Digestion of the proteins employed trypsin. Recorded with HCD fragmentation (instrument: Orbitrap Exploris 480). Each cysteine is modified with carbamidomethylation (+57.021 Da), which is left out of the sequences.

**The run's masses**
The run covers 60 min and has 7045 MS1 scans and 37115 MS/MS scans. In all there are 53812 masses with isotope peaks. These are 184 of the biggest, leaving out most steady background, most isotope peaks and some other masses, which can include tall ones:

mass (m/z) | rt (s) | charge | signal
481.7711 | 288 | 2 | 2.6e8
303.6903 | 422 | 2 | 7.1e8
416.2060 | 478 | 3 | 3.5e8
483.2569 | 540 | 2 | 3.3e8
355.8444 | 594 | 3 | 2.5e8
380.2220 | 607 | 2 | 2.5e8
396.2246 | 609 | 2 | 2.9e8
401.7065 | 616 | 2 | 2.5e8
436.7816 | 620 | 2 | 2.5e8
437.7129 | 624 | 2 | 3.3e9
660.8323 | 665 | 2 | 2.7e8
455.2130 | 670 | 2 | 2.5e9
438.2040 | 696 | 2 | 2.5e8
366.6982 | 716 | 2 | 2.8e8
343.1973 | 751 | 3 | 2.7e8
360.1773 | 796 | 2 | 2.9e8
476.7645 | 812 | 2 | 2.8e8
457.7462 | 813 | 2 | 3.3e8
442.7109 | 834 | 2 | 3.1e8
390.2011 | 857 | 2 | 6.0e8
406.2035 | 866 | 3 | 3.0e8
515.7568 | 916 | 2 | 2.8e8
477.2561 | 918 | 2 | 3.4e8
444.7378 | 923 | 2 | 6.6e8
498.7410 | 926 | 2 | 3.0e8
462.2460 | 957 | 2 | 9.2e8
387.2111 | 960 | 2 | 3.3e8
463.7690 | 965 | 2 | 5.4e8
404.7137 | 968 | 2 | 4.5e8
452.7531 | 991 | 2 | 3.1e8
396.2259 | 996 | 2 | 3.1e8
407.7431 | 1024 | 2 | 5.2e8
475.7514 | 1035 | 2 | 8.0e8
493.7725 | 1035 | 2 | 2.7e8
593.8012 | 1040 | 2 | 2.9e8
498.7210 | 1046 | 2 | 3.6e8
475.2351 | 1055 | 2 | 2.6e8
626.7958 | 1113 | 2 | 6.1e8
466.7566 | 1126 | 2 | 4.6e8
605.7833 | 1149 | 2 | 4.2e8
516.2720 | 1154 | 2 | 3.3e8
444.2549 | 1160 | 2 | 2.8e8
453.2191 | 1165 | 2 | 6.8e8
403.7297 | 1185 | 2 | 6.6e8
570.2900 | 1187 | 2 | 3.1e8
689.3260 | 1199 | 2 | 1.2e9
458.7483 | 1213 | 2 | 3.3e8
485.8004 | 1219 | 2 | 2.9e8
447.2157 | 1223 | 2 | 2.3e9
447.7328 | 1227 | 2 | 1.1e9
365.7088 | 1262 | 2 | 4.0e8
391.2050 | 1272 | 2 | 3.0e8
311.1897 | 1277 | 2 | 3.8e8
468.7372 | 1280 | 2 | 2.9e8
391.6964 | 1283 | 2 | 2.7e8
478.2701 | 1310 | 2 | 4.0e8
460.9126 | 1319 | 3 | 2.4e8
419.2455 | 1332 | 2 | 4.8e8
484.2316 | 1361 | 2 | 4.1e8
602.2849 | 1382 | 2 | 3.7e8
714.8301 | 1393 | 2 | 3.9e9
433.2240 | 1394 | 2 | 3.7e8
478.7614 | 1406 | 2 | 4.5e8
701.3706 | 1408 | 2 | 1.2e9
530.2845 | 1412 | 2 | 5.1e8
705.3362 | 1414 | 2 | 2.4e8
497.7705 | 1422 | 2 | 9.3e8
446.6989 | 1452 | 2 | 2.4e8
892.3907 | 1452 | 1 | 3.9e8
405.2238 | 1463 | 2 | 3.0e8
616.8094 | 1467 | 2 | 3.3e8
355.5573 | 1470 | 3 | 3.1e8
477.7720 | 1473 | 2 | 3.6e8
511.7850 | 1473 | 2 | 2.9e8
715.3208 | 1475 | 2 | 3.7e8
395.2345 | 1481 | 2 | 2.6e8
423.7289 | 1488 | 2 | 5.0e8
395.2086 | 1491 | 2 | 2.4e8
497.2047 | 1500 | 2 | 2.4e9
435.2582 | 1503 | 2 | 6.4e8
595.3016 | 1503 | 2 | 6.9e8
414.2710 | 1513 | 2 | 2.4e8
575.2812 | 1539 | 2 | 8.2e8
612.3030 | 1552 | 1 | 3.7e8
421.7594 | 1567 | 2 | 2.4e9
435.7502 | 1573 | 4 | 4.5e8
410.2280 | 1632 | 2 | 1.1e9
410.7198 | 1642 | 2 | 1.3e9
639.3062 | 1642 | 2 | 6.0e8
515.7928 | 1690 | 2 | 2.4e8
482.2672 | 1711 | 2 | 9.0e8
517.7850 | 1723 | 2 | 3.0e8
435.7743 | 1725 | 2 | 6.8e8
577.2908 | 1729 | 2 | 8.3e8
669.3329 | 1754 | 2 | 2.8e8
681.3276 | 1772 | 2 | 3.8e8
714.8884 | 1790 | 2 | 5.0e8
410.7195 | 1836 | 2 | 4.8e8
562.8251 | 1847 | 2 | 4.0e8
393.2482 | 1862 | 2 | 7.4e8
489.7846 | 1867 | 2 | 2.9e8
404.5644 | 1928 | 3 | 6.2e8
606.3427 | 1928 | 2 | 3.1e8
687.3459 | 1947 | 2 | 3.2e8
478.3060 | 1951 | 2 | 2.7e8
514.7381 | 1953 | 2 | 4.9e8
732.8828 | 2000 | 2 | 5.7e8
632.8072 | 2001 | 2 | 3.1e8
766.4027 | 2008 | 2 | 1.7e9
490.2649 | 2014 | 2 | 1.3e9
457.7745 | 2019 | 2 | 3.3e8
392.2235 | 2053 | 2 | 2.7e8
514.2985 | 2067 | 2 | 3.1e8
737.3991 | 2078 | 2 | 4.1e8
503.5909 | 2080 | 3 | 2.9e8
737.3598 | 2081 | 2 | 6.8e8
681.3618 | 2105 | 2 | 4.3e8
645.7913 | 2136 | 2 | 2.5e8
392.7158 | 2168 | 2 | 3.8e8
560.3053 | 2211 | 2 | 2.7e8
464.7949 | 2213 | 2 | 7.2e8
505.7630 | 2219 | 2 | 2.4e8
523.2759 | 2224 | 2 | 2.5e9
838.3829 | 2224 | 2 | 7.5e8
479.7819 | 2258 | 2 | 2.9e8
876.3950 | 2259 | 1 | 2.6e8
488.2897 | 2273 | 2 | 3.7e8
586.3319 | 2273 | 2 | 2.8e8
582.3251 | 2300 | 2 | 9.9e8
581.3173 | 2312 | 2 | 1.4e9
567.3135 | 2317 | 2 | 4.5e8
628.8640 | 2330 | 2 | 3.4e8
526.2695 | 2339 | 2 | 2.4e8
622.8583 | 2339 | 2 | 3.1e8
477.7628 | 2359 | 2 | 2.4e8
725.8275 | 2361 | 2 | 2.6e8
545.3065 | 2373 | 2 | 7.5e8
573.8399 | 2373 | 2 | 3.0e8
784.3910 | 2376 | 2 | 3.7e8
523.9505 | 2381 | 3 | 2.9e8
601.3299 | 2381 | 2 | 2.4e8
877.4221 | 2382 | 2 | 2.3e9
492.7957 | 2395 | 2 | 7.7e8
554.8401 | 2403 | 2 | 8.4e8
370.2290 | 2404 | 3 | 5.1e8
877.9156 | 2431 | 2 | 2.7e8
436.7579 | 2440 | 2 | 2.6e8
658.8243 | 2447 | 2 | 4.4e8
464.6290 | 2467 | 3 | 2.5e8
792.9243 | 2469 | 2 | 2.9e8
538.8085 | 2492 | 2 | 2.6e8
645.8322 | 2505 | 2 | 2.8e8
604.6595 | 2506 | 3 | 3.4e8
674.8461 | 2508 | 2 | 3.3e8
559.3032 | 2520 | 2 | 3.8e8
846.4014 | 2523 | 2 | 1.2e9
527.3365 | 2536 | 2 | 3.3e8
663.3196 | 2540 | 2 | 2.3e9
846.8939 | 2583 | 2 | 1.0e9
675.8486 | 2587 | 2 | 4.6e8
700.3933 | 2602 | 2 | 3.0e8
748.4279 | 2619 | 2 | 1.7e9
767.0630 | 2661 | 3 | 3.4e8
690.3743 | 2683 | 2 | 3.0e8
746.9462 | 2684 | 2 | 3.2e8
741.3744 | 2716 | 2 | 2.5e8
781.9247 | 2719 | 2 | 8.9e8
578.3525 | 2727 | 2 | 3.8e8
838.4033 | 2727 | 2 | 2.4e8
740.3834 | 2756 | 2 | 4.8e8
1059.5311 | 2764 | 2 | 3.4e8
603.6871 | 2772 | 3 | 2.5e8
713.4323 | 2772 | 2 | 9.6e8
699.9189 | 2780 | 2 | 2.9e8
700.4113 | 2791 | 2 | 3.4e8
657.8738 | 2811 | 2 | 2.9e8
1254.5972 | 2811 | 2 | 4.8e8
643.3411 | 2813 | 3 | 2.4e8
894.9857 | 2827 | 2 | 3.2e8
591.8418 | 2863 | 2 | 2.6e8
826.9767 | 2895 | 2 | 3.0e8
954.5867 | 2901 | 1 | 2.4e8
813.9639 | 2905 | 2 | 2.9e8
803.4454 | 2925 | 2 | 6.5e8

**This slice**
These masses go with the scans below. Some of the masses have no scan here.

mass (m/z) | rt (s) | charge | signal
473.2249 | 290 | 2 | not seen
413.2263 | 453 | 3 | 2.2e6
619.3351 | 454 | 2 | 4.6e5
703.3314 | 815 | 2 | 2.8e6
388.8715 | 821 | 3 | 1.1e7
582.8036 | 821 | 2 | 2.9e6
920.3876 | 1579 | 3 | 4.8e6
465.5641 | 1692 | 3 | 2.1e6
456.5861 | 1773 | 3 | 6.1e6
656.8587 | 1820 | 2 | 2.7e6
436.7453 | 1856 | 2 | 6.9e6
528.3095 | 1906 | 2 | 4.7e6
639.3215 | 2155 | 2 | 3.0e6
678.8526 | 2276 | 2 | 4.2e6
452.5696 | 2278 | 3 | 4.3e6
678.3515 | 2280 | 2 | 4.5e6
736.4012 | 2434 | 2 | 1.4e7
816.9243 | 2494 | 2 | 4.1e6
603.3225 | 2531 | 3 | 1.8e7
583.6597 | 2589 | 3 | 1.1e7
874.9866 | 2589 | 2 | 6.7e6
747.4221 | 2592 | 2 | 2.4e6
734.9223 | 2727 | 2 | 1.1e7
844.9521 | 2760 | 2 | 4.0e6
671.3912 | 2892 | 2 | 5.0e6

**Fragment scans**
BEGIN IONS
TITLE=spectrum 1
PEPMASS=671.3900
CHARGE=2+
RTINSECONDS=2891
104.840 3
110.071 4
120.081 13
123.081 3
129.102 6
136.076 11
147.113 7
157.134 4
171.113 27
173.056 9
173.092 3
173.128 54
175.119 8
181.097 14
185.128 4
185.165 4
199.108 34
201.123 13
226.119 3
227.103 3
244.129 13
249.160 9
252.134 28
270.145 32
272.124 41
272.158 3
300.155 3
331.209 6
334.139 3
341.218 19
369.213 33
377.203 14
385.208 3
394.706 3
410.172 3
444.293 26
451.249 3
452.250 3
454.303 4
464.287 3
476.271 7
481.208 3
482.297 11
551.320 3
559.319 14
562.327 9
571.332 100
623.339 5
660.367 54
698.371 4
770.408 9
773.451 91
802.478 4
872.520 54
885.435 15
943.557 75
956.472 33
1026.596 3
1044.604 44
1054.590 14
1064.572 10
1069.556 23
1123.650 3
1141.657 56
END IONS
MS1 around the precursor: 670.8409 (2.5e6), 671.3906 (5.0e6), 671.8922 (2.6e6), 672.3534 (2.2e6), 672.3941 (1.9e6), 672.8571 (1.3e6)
Candidates, best first:
#1 SIPTAVLTDLGVR: almost certain, 99%
Peak identities: 175.12 [y1]; 331.21 [y3]; 444.29 [y4]; 559.32 [y5]; 660.37 [y6]; 773.45 [y7]; 872.52 [y8]; 943.56 [y9]; 1044.60 [y10]; 1141.66 [y11]; 571.33 [y11²⁺]; 201.12 [b2]; 1026.60 [y10-H2O]; 1123.65 [y11-H2O]; 562.33 [y11-H2O²⁺]; 452.25 [b5-H2O]; 551.32 [b6-H2O]; 173.13 [a2]; 171.11 [AV internal]; 173.09 [TA internal]; 181.10 [PT-H2O internal]; 199.11 [PT internal]; 252.13 [PTA-H2O internal]; 270.15 [PTA internal]; 272.16 [TAV internal]; 369.21 [PTAV internal]; 385.21 [DLGV internal]; 482.30 [PTAVL internal]

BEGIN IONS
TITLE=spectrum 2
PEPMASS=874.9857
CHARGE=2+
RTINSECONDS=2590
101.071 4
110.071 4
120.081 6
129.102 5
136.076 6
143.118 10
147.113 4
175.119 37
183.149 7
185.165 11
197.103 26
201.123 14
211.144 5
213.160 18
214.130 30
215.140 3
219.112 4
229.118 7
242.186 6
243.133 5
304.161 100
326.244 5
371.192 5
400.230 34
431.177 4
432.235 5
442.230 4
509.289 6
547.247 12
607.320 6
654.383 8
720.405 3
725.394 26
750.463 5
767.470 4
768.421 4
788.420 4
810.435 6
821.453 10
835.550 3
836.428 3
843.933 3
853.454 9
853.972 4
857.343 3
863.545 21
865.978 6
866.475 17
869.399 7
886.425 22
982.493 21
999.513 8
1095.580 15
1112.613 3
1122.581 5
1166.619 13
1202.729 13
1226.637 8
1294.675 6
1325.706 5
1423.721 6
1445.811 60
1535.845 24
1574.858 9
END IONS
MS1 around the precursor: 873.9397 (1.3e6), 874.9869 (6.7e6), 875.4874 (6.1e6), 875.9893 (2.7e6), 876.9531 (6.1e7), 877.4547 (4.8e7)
Candidates, best first:
#1 GRPIVNLLPLEQDER: almost certain, 99%
Peak identities: 175.12 [y1]; 304.16 [y2]; 547.25 [y4]; 886.43 [y7]; 999.51 [y8]; 1226.64 [y10]; 1325.71 [y11]; 1535.85 [y13]; 768.42 [y13²⁺]; 214.13 [b2]; 750.46 [b7]; 863.55 [b8]; 1202.73 [b11]; 1445.81 [b13]; 1574.86 [b14]; 869.40 [y7-NH3]; 197.10 [b2-NH3]; 835.55 [a8]; 865.98 [precursor-H2O²⁺]; 866.48 [precursor-NH3²⁺]; 183.15 [PI-CO internal]; 185.17 [IV-CO internal]; 211.14 [PI internal]; 213.16 [IV internal]; 215.14 [LE-CO internal]; 243.13 [LE internal]; 371.19 [LEQ internal]; 101.07 [Imm-Q]

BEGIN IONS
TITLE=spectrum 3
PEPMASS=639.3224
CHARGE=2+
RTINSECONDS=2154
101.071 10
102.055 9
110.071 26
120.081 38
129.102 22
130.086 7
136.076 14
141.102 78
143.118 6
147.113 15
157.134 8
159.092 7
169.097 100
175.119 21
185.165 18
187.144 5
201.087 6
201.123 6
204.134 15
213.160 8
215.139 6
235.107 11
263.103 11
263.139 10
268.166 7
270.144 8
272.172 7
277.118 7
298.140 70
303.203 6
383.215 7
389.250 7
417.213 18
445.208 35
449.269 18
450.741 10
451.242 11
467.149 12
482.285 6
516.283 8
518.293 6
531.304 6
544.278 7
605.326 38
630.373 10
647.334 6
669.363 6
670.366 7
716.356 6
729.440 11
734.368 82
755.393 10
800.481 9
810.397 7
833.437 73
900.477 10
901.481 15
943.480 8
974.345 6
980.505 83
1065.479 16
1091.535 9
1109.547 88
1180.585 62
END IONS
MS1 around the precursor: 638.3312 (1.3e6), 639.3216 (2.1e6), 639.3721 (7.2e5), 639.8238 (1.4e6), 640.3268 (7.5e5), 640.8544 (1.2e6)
Candidates, best first:
#1 PAEFVESELTR: almost certain, 99%
Peak identities: 175.12 [y1]; 389.25 [y3]; 518.29 [y4]; 605.33 [y5]; 734.37 [y6]; 833.44 [y7]; 980.51 [y8]; 1109.55 [y9]; 1180.59 [y10]; 169.10 [b2]; 298.14 [b3]; 445.21 [b4]; 544.28 [b5]; 716.36 [y6-H2O]; 1091.54 [y9-H2O]; 141.10 [a2]; 270.14 [a3]; 417.21 [a4]; 516.28 [a5]; 187.14 [LT-CO internal]; 201.09 [AE internal]; 215.14 [LT internal]; 277.12 [EF internal]; 102.06 [Imm-E]; 120.08 [Imm-F]

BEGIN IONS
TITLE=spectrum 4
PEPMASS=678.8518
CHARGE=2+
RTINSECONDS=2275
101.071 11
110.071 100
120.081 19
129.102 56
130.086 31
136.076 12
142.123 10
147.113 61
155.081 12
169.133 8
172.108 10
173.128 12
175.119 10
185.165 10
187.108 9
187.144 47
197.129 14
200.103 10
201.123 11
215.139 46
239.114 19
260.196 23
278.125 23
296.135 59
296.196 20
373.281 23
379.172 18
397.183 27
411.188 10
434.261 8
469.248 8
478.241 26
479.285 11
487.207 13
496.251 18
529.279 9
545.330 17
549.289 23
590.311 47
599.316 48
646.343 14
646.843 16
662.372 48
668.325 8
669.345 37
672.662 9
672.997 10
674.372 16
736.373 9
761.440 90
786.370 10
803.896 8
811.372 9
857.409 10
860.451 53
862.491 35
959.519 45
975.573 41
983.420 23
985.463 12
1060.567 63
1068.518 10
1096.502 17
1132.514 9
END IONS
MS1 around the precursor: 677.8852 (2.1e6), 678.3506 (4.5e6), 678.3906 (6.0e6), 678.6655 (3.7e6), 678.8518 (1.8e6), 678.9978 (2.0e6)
Candidates, best first:
#1 SAHTVWEGDLLK with an M+1 precursor: almost certain, 99%
Peak identities: 147.11 [y1]; 260.20 [y2]; 373.28 [y3]; 545.33 [y5]; 674.37 [y6]; 860.45 [y7]; 959.52 [y8]; 1060.57 [y9]; 599.32 [y10²⁺]; 296.14 [b3]; 397.18 [b4]; 496.25 [b5]; 811.37 [b7]; 983.42 [b9]; 1096.50 [b10]; 129.10 [y1-H2O]; 130.09 [y1-NH3]; 590.31 [y10-H2O²⁺]; 278.13 [b3-H2O]; 379.17 [b4-H2O]; 478.24 [b5-H2O]; 669.35 [precursor-H2O²⁺]; 173.13 [TV-CO internal]; 201.12 [TV internal]; 239.11 [HT internal]; 110.07 [Imm-H]

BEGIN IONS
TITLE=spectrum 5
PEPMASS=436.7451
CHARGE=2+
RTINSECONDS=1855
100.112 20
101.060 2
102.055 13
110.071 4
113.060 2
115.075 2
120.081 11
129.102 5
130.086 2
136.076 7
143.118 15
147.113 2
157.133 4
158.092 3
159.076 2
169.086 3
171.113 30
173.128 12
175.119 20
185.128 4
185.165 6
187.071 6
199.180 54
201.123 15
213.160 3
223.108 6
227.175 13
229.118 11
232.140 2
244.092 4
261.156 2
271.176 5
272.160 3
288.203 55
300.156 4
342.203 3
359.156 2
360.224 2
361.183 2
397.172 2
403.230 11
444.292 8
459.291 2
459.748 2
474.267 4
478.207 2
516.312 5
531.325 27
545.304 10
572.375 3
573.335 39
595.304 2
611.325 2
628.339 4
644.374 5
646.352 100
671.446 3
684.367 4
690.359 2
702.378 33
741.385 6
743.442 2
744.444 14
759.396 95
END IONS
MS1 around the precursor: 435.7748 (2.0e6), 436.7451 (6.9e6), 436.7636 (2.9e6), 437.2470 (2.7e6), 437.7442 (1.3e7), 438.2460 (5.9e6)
Candidates, best first:
#1 LGQ[+0.9840]GLDLR: almost certain, 99%
Peak identities: 175.12 [y1]; 288.20 [y2]; 403.23 [y3]; 516.31 [y4]; 573.34 [y5]; 702.38 [y6]; 759.40 [y7]; 171.11 [b2]; 300.16 [b3]; 158.09 [y1-NH3]; 271.18 [y2-NH3]; 684.37 [y6-H2O]; 741.39 [y7-H2O]; 143.12 [a2]; 272.16 [a3]; 159.08 [GQ[+0.9840]-CO internal]; 187.07 [GQ[+0.9840] internal]; 201.12 [LD-CO internal]; 229.12 [LD internal]; 244.09 [GQ[+0.9840]G internal]; 342.20 [LDL internal]

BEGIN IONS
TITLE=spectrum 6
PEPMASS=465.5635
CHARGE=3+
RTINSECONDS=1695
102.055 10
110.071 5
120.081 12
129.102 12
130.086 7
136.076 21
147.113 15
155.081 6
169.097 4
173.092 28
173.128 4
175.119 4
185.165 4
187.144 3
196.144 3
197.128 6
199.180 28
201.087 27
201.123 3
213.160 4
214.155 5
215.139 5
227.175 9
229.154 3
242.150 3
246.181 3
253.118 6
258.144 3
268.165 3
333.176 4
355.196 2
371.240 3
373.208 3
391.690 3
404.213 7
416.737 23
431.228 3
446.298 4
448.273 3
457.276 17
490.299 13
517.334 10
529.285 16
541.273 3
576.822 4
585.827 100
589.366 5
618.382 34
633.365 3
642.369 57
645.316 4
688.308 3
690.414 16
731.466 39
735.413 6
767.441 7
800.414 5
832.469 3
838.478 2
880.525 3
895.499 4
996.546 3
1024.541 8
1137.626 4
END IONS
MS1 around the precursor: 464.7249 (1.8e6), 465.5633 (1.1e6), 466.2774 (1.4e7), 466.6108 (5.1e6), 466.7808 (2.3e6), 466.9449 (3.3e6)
Candidates, best first:
#1 YPAVYLM[+15.9949]GEHAK: highly likely, 90%
Peak identities: 147.11 [y1]; 541.27 [y5]; 688.31 [y6]; 431.23 [b4]; 129.10 [y1-H2O]; 130.09 [y1-NH3]; 201.12 [y2-NH3]; 102.06 [Imm-E]; 110.07 [Imm-H]; 136.08 [Imm-Y]

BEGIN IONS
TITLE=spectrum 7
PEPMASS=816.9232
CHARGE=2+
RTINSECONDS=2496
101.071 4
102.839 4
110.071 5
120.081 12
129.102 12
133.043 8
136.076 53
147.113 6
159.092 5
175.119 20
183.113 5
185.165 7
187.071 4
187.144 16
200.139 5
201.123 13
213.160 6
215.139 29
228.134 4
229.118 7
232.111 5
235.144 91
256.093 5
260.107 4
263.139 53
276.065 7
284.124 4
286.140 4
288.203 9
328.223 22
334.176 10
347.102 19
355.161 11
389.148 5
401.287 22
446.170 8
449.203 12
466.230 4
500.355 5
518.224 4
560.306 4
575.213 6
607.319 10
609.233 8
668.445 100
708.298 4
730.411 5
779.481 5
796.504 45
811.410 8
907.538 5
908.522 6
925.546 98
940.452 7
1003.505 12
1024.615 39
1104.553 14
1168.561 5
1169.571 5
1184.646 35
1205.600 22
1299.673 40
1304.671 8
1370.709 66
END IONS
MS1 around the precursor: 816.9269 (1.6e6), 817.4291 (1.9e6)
Candidates, best first:
#1 YVADCVEQPAVLLR: almost certain, 99%
Peak identities: 175.12 [y1]; 288.20 [y2]; 401.29 [y3]; 500.36 [y4]; 668.45 [y6]; 796.50 [y7]; 925.55 [y8]; 1024.62 [y9]; 1184.65 [y10]; 1299.67 [y11]; 1370.71 [y12]; 263.14 [b2]; 334.18 [b3]; 449.20 [b4]; 609.23 [b5]; 708.30 [b6]; 779.48 [y7-NH3]; 907.54 [y8-H2O]; 908.52 [y8-NH3]; 235.14 [a2]; 185.17 [VL-CO internal]; 187.07 [AD internal]; 201.12 [VE-CO internal]; 213.16 [VL internal]; 229.12 [VE internal]; 232.11 [CV-CO internal]; 260.11 [CV internal]; 276.07 [DC internal]; 286.14 [VAD internal]; 347.10 [ADC internal]; 355.16 [EQP internal]; 389.15 [CVE internal]; 446.17 [VADC internal]; 101.07 [Imm-Q]; 133.04 [Imm-C(cam)]; 136.08 [Imm-Y]

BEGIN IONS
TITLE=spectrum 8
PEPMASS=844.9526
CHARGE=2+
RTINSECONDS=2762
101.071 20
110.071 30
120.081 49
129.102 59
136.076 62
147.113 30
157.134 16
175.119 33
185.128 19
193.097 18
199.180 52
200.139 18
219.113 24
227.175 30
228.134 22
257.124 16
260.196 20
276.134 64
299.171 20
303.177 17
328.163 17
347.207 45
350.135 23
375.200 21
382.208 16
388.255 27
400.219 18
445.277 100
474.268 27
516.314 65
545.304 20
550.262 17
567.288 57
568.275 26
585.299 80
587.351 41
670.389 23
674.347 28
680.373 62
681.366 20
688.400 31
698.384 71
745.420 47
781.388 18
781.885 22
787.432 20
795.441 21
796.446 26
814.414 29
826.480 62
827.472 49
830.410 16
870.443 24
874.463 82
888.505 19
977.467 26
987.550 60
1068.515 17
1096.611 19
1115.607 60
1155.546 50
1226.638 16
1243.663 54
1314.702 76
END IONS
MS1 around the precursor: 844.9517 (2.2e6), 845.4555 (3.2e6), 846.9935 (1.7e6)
Candidates, best first:
#1 FAGVAQQLSIELEQR: almost certain, 99%
Peak identities: 175.12 [y1]; 303.18 [y2]; 545.30 [y4]; 674.35 [y5]; 787.43 [y6]; 874.46 [y7]; 987.55 [y8]; 1115.61 [y9]; 1243.66 [y10]; 1314.70 [y11]; 219.11 [b2]; 276.13 [b3]; 375.20 [b4]; 1226.64 [y10-NH3]; 698.38 [y12-H2O²⁺]; 347.21 [a4]; 228.13 [AGV internal]; 299.17 [VAQ internal]; 328.16 [AQQ internal]; 101.07 [Imm-Q]; 120.08 [Imm-F]

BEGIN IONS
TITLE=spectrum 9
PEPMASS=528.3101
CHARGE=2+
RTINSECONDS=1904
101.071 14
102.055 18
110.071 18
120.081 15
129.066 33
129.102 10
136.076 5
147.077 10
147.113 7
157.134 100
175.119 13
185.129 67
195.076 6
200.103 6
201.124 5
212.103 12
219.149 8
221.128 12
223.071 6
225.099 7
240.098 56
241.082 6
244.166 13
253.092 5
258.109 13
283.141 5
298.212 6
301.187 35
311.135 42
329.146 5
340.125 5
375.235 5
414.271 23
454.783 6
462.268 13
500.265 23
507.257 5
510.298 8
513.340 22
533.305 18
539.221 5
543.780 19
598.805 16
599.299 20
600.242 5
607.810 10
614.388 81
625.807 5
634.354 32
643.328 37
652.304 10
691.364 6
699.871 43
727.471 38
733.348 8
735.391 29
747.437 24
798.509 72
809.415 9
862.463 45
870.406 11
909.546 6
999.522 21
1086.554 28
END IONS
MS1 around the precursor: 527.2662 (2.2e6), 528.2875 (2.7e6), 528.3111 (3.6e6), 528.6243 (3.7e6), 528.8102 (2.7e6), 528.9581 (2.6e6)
Candidates, best first:
#1 EQALTVLGPK: almost certain, 99%
Peak identities: 147.11 [y1]; 244.17 [y2]; 301.19 [y3]; 414.27 [y4]; 513.34 [y5]; 614.39 [y6]; 727.47 [y7]; 798.51 [y8]; 258.11 [b2]; 329.15 [b3]; 129.10 [y1-H2O]; 909.55 [y9-NH3]; 454.78 [y9-H2O²⁺]; 240.10 [b2-H2O]; 241.08 [b2-NH3]; 311.14 [b3-H2O]; 102.06 [a1]; 101.07 [Imm-Q]
Likely interfering peptide: LALAQSHDITASVTR, 3+, precursor 528.29. Ions: 175.12 [y1]; 185.13 [b2]; 298.21 [b3]; 375.24 [y3]; 462.27 [y4]; 533.31 [y5]; 634.35 [y6]; 747.44 [y7]; 862.46 [y8]; 999.52 [y9]; 1086.55 [y10]

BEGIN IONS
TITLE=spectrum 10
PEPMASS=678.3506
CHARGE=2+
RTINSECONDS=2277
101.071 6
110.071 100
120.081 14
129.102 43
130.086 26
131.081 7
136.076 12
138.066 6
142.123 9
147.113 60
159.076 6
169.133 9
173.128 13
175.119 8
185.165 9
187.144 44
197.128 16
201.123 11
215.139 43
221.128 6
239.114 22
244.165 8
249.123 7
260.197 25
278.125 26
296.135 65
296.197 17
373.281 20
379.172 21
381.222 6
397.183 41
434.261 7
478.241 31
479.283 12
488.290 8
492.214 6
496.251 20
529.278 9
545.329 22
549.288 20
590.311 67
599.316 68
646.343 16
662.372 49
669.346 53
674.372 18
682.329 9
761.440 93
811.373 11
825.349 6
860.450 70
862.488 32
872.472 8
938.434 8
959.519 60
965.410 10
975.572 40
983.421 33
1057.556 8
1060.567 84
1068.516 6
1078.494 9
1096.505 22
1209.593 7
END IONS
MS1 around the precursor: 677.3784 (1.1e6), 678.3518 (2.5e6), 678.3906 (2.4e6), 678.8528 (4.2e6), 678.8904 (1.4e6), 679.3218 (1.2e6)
Candidates, best first:
#1 SAHTVWEGDLLK: almost certain, 99%
Peak identities: 147.11 [y1]; 260.20 [y2]; 373.28 [y3]; 545.33 [y5]; 674.37 [y6]; 860.45 [y7]; 959.52 [y8]; 1060.57 [y9]; 599.32 [y10²⁺]; 159.08 [b2]; 296.14 [b3]; 397.18 [b4]; 496.25 [b5]; 682.33 [b6]; 811.37 [b7]; 983.42 [b9]; 492.21 [b9²⁺]; 1096.51 [b10]; 1209.59 [b11]; 129.10 [y1-H2O]; 130.09 [y1-NH3]; 590.31 [y10-H2O²⁺]; 278.13 [b3-H2O]; 379.17 [b4-H2O]; 478.24 [b5-H2O]; 965.41 [b9-H2O]; 1078.49 [b10-H2O]; 131.08 [a2]; 1068.52 [a10]; 669.35 [precursor-H2O²⁺]; 173.13 [TV-CO internal]; 201.12 [TV internal]; 239.11 [HT internal]; 110.07 [Imm-H]

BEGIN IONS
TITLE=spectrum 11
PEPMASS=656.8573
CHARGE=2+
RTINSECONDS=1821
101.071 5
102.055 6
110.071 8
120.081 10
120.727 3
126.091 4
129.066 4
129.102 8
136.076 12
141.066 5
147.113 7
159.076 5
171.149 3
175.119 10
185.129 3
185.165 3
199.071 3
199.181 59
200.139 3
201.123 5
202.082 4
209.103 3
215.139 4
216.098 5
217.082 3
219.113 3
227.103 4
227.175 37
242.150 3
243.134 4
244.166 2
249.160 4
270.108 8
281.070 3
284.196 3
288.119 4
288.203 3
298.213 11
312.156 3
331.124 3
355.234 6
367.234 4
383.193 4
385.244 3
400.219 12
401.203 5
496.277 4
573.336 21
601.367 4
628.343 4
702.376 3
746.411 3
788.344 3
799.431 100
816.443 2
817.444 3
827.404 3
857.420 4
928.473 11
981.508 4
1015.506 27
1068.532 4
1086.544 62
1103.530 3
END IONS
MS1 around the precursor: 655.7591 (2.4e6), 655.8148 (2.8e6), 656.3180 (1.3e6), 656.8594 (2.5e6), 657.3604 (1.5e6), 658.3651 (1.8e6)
Candidates, best first:
#1 LIASEPEPLTSR: almost certain, 99%
Peak identities: 175.12 [y1]; 573.34 [y5]; 702.38 [y6]; 799.43 [y7]; 400.22 [y7²⁺]; 928.47 [y8]; 1015.51 [y9]; 1086.54 [y10]; 227.18 [b2]; 298.21 [b3]; 385.24 [b4]; 1068.53 [y10-H2O]; 367.23 [b4-H2O]; 496.28 [b5-H2O]; 199.18 [a2]; 141.07 [AS-H2O internal]; 159.08 [AS internal]; 185.13 [IA internal]; 199.07 [SE-H2O internal]; 215.14 [LT internal]; 217.08 [SE internal]; 227.10 [EP internal]; 270.11 [ASE-H2O internal]; 288.12 [ASE internal]; 401.20 [IASE internal]; 102.06 [Imm-E]

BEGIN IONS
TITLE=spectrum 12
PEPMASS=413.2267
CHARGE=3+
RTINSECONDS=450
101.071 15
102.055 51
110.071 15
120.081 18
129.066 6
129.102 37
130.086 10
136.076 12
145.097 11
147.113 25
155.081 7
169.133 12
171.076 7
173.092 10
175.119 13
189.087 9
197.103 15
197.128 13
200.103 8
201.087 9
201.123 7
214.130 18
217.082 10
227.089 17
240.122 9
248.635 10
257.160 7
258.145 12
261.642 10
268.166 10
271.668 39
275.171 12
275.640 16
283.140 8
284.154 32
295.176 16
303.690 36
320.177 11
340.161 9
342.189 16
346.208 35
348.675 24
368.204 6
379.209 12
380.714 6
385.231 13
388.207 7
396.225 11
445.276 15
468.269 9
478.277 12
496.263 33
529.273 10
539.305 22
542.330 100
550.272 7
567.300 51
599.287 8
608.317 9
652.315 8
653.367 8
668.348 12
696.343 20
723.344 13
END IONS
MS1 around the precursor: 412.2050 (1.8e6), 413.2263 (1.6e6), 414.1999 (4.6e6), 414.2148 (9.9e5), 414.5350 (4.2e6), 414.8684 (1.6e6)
Candidates, best first:
#1 GRPGQAEPVAQK: almost certain, 99%
Peak identities: 147.11 [y1]; 275.17 [y2]; 346.21 [y3]; 445.28 [y4]; 542.33 [y5]; 271.67 [y5²⁺]; 342.19 [y10³⁺]; 214.13 [b2]; 368.20 [b4]; 496.26 [b5]; 248.64 [b5²⁺]; 567.30 [b6]; 284.15 [b6²⁺]; 696.34 [b7]; 348.68 [b7²⁺]; 129.10 [y1-H2O]; 130.09 [y1-NH3]; 257.16 [y2-H2O]; 258.15 [y2-NH3]; 653.37 [y6-H2O]; 197.10 [b2-NH3]; 240.12 [b5-NH3²⁺]; 550.27 [b6-NH3]; 275.64 [b6-NH3²⁺]; 340.16 [b7-NH3²⁺]; 468.27 [a5]; 539.31 [a6]; 668.35 [a7]; 155.08 [PG internal]; 169.13 [PV-CO internal]; 173.09 [AE-CO internal]; 197.13 [PV internal]; 200.10 [QA internal]; 201.09 [AE internal]; 268.17 [PVA internal]; 283.14 [PGQ internal]; 396.23 [PVAQ internal]; 101.07 [Imm-Q]; 102.06 [Imm-E]

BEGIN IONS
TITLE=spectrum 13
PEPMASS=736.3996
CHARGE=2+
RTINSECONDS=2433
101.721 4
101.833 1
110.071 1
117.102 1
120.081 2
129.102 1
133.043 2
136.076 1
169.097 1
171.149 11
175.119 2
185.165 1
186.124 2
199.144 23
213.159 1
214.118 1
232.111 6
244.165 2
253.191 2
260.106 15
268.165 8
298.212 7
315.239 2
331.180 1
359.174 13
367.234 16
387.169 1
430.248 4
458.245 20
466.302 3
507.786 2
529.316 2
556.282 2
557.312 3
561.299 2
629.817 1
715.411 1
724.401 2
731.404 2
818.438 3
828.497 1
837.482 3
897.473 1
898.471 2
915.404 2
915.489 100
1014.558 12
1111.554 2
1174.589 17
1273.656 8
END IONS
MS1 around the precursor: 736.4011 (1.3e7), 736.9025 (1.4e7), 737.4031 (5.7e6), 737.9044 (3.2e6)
Candidates, best first:
#1 VVVCVPSGITGVER: almost certain, 99%
Peak identities: 175.12 [y1]; 561.30 [y5]; 731.40 [y7]; 818.44 [y8]; 915.49 [y9]; 1014.56 [y10]; 507.79 [y10²⁺]; 1174.59 [y11]; 1273.66 [y12]; 199.14 [b2]; 298.21 [b3]; 458.25 [b4]; 557.31 [b5]; 897.47 [y9-H2O]; 898.47 [y9-NH3]; 171.15 [a2]; 430.25 [a4]; 529.32 [a5]; 232.11 [VC-CO internal]; 260.11 [VC internal]; 359.17 [VVC internal]; 133.04 [Imm-C(cam)]

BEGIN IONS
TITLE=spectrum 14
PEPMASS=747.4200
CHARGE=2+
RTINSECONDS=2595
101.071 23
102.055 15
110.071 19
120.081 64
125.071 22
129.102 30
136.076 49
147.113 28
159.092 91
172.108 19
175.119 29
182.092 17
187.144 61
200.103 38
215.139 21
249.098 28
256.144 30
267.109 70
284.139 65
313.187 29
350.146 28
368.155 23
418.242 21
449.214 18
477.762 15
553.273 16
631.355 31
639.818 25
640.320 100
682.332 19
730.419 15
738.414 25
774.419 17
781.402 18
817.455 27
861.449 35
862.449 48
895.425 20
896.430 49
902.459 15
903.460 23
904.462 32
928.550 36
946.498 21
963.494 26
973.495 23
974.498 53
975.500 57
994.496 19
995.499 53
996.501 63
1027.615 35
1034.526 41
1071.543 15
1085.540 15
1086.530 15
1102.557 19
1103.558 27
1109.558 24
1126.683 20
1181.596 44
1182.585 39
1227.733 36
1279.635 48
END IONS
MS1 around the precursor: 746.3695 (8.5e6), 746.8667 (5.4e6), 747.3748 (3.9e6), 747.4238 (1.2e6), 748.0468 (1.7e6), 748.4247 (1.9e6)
Candidates, best first:
#1 EHTVVAQLQELVK: highly likely, 90%
Peak identities: 147.11 [y1]; 928.55 [y8]; 1027.62 [y9]; 1126.68 [y10]; 1227.73 [y11]; 267.11 [b2]; 368.16 [b3]; 129.10 [y1-H2O]; 249.10 [b2-H2O]; 350.15 [b3-H2O]; 449.21 [b4-H2O]; 861.45 [b8-NH3]; 102.06 [a1]; 738.41 [precursor-H2O²⁺]; 101.07 [Imm-Q]; 110.07 [Imm-H]

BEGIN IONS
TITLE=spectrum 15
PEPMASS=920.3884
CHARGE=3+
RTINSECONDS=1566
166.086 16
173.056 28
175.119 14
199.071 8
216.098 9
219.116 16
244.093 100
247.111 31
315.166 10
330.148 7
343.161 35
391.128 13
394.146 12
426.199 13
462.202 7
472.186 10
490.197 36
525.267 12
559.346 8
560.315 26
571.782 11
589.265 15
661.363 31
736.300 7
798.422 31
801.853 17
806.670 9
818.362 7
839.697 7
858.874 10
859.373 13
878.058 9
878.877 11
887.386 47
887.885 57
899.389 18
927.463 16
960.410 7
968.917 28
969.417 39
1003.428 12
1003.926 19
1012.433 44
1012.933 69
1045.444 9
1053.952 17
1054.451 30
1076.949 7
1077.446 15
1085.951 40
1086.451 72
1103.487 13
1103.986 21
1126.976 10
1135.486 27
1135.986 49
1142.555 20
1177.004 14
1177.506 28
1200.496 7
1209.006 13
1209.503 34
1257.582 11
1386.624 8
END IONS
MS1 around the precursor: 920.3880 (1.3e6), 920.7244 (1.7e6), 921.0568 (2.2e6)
Candidates, best first:
#1 DGAVM[+15.9949]VM[+15.9949]SYGNSEEDSQEHTGSQLR: almost certain, 99%
Peak identities: 175.12 [y1]; 560.32 [y5]; 661.36 [y6]; 798.42 [y7]; 927.46 [y8]; 1142.56 [y10]; 571.78 [y10²⁺]; 1257.58 [y11]; 1386.62 [y12]; 801.85 [y14²⁺]; 858.87 [y15²⁺]; 887.39 [y16²⁺]; 968.92 [y17²⁺]; 1012.43 [y18²⁺]; 1085.95 [y19²⁺]; 1135.49 [y20²⁺]; 1209.01 [y21²⁺]; 173.06 [b2]; 244.09 [b3]; 343.16 [b4]; 490.20 [b5]; 589.27 [b6]; 736.30 [b7]; 878.88 [y16-NH3²⁺]; 960.41 [y17-NH3²⁺]; 1003.43 [y18-H2O²⁺]; 1003.93 [y18-NH3²⁺]; 1053.95 [y19-CH4SO²⁺]; 1076.95 [y19-H2O²⁺]; 1077.45 [y19-NH3²⁺]; 1103.49 [y20-CH4SO²⁺]; 1126.98 [y20-NH3²⁺]; 1177.00 [y21-CH4SO²⁺]; 1200.50 [y21-NH3²⁺]; 426.20 [b5-CH4SO]; 472.19 [b5-H2O]; 525.27 [b6-CH4SO]; 216.10 [a3]; 315.17 [a4]; 462.20 [a5]; 219.12 [VM[+15.9949]-CO internal]; 247.11 [VM[+15.9949] internal]; 394.15 [M[+15.9949]VM[+15.9949] internal]; 859.37 [y15²⁺ M+1]; 887.89 [y16²⁺ M+1]; 969.42 [y17²⁺ M+1]; 1012.93 [y18²⁺ M+1]; 1054.45 [y19-CH4SO²⁺ M+1]; 1086.45 [y19²⁺ M+1]; 1103.99 [y20-CH4SO²⁺ M+1]; 1135.99 [y20²⁺ M+1]; 1177.51 [y21-CH4SO²⁺ M+1]; 1209.50 [y21²⁺ M+1]

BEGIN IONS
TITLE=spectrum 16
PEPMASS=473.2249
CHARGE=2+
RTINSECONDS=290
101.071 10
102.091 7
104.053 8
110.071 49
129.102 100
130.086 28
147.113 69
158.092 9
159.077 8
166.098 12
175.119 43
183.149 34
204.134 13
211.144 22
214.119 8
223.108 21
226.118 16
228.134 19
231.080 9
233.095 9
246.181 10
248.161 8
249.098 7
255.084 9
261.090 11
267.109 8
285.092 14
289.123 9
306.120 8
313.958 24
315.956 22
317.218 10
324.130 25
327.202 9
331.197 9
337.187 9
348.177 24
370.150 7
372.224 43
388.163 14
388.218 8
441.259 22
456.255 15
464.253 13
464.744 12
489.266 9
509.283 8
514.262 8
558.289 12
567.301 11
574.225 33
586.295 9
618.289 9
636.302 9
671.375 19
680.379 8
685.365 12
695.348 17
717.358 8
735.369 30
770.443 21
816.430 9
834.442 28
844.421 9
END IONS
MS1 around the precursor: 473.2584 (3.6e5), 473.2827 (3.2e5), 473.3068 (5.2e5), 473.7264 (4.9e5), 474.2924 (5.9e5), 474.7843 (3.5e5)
Candidates, best first:
#1 SYHADPQK: almost certain, 98%
Peak identities: 147.11 [y1]; 372.22 [y3]; 558.29 [y5]; 695.35 [y6]; 348.18 [y6²⁺]; 388.16 [b3]; 574.23 [b5]; 129.10 [y1-H2O]; 130.09 [y1-NH3]; 233.10 [b2-H2O]; 370.15 [b3-H2O]; 223.11 [a2]; 324.13 [HAD internal]; 101.07 [Imm-Q]; 110.07 [Imm-H]

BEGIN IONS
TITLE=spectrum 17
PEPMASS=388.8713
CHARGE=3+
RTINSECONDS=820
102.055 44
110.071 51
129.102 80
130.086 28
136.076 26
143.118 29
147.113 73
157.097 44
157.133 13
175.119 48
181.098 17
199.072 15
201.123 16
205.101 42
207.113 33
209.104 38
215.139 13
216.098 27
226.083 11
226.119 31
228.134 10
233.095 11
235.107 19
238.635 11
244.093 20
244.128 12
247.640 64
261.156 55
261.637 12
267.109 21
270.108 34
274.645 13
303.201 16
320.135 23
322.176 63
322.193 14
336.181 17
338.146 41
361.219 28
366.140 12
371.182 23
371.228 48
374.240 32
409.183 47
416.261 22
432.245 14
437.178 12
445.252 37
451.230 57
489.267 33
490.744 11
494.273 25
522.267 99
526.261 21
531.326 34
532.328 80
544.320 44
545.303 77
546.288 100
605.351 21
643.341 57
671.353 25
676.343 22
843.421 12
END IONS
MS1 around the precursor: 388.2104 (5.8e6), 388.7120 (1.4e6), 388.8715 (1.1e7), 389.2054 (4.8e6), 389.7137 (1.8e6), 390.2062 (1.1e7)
Candidates, best first:
#1 LAHEAPGDLNK: almost certain, 99%
Peak identities: 147.11 [y1]; 261.16 [y2]; 374.24 [y3]; 489.27 [y4]; 546.29 [y5]; 643.34 [y6]; 322.18 [y6²⁺]; 843.42 [y8]; 490.74 [y9²⁺]; 526.26 [y10²⁺]; 451.23 [b4]; 226.12 [b4²⁺]; 522.27 [b5]; 261.64 [b5²⁺]; 676.34 [b7]; 129.10 [y1-H2O]; 130.09 [y1-NH3]; 244.13 [y2-NH3]; 157.13 [a2]; 494.27 [a5]; 270.11 [PGD internal]; 320.14 [AHE-H2O internal]; 338.15 [AHE internal]; 409.18 [AHEA internal]; 102.06 [Imm-E]; 110.07 [Imm-H]

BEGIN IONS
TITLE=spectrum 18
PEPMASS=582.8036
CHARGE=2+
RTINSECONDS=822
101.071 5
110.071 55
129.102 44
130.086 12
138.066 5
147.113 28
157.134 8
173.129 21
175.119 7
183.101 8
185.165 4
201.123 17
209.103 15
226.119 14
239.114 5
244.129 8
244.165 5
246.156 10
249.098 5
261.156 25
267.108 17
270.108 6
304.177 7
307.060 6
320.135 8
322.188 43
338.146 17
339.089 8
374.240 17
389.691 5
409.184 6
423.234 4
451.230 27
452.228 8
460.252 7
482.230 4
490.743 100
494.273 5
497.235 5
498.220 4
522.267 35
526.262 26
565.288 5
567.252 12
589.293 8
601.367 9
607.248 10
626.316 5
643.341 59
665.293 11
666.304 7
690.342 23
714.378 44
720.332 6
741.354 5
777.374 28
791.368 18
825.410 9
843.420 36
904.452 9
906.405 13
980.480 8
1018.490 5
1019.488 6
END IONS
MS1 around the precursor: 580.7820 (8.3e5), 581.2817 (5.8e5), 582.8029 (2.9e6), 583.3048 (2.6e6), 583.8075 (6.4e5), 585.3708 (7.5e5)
Same neutral mass as scan 17, at another charge and at about the same time. Shared peaks include that scan's b5, y1, y2, y3, y6, y8, y9²⁺ and y10²⁺.
Candidates, best first:
#1 LAHEAPGDLNK: almost certain, 99%
Peak identities: 147.11 [y1]; 261.16 [y2]; 374.24 [y3]; 643.34 [y6]; 714.38 [y7]; 843.42 [y8]; 980.48 [y9]; 490.74 [y9²⁺]; 526.26 [y10²⁺]; 322.19 [b3]; 451.23 [b4]; 522.27 [b5]; 791.37 [b8]; 904.45 [b9]; 1018.49 [b10]; 129.10 [y1-H2O]; 130.09 [y1-NH3]; 244.13 [y2-NH3]; 626.32 [y6-NH3]; 825.41 [y8-H2O]; 482.23 [y9-NH3²⁺]; 304.18 [b3-H2O]; 157.13 [a2]; 423.23 [a4]; 494.27 [a5]; 209.10 [AH internal]; 226.12 [APG internal]; 239.11 [HE-CO internal]; 249.10 [HE-H2O internal]; 267.11 [HE internal]; 270.11 [PGD internal]; 320.14 [AHE-H2O internal]; 338.15 [AHE internal]; 409.18 [AHEA internal]; 497.24 [PGDLN internal]; 110.07 [Imm-H]; 1019.49 [b10 M+1]

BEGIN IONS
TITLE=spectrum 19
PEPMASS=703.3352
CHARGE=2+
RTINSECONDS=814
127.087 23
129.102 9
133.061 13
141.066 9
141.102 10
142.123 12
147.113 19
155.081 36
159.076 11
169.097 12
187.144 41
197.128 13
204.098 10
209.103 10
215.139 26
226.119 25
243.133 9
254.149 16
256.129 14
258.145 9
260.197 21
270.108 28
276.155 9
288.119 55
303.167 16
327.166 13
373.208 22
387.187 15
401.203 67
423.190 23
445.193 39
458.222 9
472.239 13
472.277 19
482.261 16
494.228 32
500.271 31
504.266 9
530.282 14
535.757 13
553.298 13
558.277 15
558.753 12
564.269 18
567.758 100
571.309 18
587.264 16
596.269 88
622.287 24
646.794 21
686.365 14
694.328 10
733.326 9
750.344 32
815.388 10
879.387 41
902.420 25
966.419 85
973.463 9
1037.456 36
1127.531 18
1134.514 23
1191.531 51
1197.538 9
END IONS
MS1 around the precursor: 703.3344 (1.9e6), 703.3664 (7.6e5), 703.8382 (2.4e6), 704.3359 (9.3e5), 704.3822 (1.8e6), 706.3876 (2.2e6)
Candidates, best first:
#1 LTGPASEQQAM[+15.9949]EK: almost certain, 99%
Peak identities: 147.11 [y1]; 276.16 [y2]; 423.19 [y3]; 494.23 [y4]; 622.29 [y5]; 750.34 [y6]; 879.39 [y7]; 966.42 [y8]; 1037.46 [y9]; 1134.51 [y10]; 567.76 [y10²⁺]; 1191.53 [y11]; 596.27 [y11²⁺]; 646.79 [y12²⁺]; 215.14 [b2]; 129.10 [y1-H2O]; 258.15 [y2-H2O]; 815.39 [y7-CH4SO]; 902.42 [y8-CH4SO]; 973.46 [y9-CH4SO]; 535.76 [y10-CH4SO²⁺]; 558.75 [y10-H2O²⁺]; 1127.53 [y11-CH4SO]; 564.27 [y11-CH4SO²⁺]; 587.26 [y11-H2O²⁺]; 197.13 [b2-H2O]; 254.15 [b3-H2O]; 187.14 [a2]; 694.33 [precursor-H2O²⁺]; 127.09 [GP-CO internal]; 141.07 [TG-H2O internal]; 141.10 [PA-CO internal]; 155.08 [GP internal]; 159.08 [TG internal]; 169.10 [PA internal]; 226.12 [GPA internal]; 256.13 [TGP internal]; 270.11 [ASE-H2O internal]; 288.12 [ASE internal]; 327.17 [TGPA internal]

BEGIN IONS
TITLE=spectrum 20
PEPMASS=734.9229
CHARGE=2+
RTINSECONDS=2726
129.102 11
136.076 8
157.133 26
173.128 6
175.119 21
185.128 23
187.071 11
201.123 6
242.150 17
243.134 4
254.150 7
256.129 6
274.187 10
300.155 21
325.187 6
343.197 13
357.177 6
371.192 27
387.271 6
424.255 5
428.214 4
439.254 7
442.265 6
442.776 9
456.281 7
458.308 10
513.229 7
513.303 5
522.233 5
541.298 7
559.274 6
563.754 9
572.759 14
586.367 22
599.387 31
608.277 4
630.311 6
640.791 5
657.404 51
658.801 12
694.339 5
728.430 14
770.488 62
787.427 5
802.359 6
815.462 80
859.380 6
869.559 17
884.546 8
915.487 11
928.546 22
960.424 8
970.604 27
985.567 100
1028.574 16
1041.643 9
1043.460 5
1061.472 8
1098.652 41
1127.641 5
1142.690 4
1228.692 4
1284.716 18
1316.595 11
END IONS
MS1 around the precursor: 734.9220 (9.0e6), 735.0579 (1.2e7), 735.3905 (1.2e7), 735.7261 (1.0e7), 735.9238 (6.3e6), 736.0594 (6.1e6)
Candidates, best first:
#1 ALGELGISEPTLLR: almost certain, 99%
Peak identities: 175.12 [y1]; 599.39 [y5]; 728.43 [y6]; 815.46 [y7]; 928.55 [y8]; 985.57 [y9]; 1098.65 [y10]; 1284.72 [y12]; 185.13 [b2]; 242.15 [b3]; 371.19 [b4]; 541.30 [b6]; 157.13 [a2]; 343.20 [a4]; 513.30 [a6]; 173.13 [IS-CO internal]; 187.07 [GE internal]; 201.12 [IS internal]; 243.13 [EL internal]; 300.16 [LGE internal]; 357.18 [GELG internal]
Likely interfering peptide: KTDDVAGDGTTTATVLAQALVR, 3+, precursor 735.06. Ions: 274.19 [y2]; 387.27 [y3]; 458.31 [y4]; 559.27 [b5]; 586.37 [y5]; 630.31 [b6]; 657.40 [y6]; 770.49 [y7]; 802.36 [b8]; 859.38 [b9]; 869.56 [y8]; 960.42 [b10]; 970.60 [y9]; 1041.64 [y10]; 1061.47 [b11]; 1142.69 [y11]

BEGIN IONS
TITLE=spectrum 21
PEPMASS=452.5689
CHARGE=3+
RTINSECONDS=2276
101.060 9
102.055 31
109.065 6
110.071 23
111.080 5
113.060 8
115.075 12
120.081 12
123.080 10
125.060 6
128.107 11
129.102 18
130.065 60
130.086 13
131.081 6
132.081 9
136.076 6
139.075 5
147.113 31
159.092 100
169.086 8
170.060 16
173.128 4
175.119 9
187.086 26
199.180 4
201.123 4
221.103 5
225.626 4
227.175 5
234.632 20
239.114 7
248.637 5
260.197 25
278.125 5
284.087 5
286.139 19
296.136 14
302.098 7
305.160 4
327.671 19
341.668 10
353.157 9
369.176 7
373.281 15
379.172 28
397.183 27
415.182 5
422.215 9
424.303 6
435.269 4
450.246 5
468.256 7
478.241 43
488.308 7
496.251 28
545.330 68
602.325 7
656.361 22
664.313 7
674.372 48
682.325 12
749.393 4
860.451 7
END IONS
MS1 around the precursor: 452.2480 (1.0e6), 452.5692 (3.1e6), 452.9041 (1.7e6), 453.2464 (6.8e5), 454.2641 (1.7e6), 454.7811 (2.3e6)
Same neutral mass as scan 10, in a different charge state and at about the same time. Recurring here: that scan's b5, b6, y1, y2, y3, y5, y6 and y7.
Candidates, best first:
#1 SAHTVWEGDLLK: almost certain, 99%
Peak identities: 147.11 [y1]; 260.20 [y2]; 373.28 [y3]; 488.31 [y4]; 545.33 [y5]; 674.37 [y6]; 860.45 [y7]; 296.14 [b3]; 397.18 [b4]; 496.25 [b5]; 682.33 [b6]; 341.67 [b6²⁺]; 129.10 [y1-H2O]; 130.09 [y1-NH3]; 656.36 [y6-H2O]; 422.22 [y7-NH3²⁺]; 278.13 [b3-H2O]; 379.17 [b4-H2O]; 478.24 [b5-H2O]; 664.31 [b6-H2O]; 131.08 [a2]; 468.26 [a5]; 173.13 [TV-CO internal]; 199.18 [LL-CO internal]; 201.12 [TV internal]; 221.10 [HT-H2O internal]; 227.18 [LL internal]; 239.11 [HT internal]; 284.09 [EGD-H2O internal]; 286.14 [GDL internal]; 302.10 [EGD internal]; 415.18 [EGDL internal]; 102.06 [Imm-E]; 110.07 [Imm-H]; 159.09 [Imm-W]

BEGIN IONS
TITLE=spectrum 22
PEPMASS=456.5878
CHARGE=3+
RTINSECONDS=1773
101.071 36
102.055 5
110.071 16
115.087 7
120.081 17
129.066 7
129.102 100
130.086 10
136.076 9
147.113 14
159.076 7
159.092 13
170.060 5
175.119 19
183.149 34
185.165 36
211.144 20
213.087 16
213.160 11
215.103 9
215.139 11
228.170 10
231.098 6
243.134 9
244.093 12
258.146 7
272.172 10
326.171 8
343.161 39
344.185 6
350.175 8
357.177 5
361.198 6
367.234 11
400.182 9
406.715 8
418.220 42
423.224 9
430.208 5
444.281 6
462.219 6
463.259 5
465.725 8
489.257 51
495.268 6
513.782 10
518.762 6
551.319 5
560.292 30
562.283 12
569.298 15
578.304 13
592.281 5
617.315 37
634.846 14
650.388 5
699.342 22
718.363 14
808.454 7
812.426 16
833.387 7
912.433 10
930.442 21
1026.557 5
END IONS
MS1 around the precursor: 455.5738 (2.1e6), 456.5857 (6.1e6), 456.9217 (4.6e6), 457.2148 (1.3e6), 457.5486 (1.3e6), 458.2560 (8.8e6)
Candidates, best first:
#1 VKPLPDTGAAGWR: almost certain, 99%
Peak identities: 175.12 [y1]; 361.20 [y2]; 418.22 [y3]; 489.26 [y4]; 560.29 [y5]; 617.32 [y6]; 718.36 [y7]; 833.39 [y8]; 930.44 [y9]; 465.73 [y9²⁺]; 634.85 [y12²⁺]; 228.17 [b2]; 650.39 [b6]; 808.45 [b8]; 912.43 [y9-H2O]; 562.28 [y11-NH3²⁺]; 211.14 [b2-NH3]; 326.17 [LPD internal]; 423.22 [PLPD internal]; 159.09 [Imm-W]

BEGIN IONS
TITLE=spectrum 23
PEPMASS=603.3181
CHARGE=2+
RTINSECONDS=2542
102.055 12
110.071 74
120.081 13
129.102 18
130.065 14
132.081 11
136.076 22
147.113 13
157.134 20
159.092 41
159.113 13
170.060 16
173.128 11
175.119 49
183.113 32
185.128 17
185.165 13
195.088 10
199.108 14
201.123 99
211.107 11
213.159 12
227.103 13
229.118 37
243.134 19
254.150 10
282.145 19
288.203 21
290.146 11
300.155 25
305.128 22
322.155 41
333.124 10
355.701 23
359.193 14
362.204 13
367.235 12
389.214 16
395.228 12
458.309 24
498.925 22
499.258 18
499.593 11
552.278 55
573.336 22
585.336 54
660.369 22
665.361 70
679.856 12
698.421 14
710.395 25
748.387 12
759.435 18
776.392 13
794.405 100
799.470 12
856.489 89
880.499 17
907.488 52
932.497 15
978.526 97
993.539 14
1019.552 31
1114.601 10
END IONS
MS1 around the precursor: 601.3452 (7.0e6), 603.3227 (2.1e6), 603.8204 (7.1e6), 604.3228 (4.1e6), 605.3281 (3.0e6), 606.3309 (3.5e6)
Candidates, best first:
#1 WYGTLPAELR: almost certain, 99%
Peak identities: 175.12 [y1]; 288.20 [y2]; 585.34 [y5]; 698.42 [y6]; 799.47 [y7]; 856.49 [y8]; 1019.55 [y9]; 322.16 [a2]; 102.06 [Imm-E]; 136.08 [Imm-Y]; 159.09 [Imm-W]
Likely interfering peptide: VTIHGWAYGIHDGLLR, 3+, precursor 603.32. Ions: 201.12 [b2]; 458.31 [y4]; 573.34 [y5]; 710.40 [y6]; 880.50 [y8]; 1114.60 [y10]

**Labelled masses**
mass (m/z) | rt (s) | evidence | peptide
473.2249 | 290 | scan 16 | SYHADPQK
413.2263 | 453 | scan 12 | GRPGQAEPVAQK
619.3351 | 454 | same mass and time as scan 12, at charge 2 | GRPGQAEPVAQK
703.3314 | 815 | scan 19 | LTGPASEQQAM[+15.9949]EK
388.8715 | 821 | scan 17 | LAHEAPGDLNK
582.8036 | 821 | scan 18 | LAHEAPGDLNK
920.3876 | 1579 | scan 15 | DGAVM[+15.9949]VM[+15.9949]SYGNSEEDSQEHTGSQLR
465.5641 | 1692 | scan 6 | YPAVYLM[+15.9949]GEHAK
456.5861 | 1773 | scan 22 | VKPLPDTGAAGWR
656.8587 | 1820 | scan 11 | LIASEPEPLTSR
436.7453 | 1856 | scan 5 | LGQ[+0.9840]GLDLR
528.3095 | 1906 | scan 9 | EQALTVLGPK
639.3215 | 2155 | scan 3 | PAEFVESELTR
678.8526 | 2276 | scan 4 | SAHTVWEGDLLK with an M+1 precursor
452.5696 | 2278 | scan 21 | SAHTVWEGDLLK
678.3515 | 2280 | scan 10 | SAHTVWEGDLLK
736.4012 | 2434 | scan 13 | VVVCVPSGITGVER
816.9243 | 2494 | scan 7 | YVADCVEQPAVLLR
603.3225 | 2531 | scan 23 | WYGTLPAELR
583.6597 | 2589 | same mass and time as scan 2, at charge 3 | GRPIVNLLPLEQDER
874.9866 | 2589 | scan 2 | GRPIVNLLPLEQDER
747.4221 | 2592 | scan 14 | EHTVVAQLQELVK
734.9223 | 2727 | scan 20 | ALGELGISEPTLLR
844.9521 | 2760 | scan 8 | FAGVAQQLSIELEQR
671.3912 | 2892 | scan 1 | SIPTAVLTDLGVR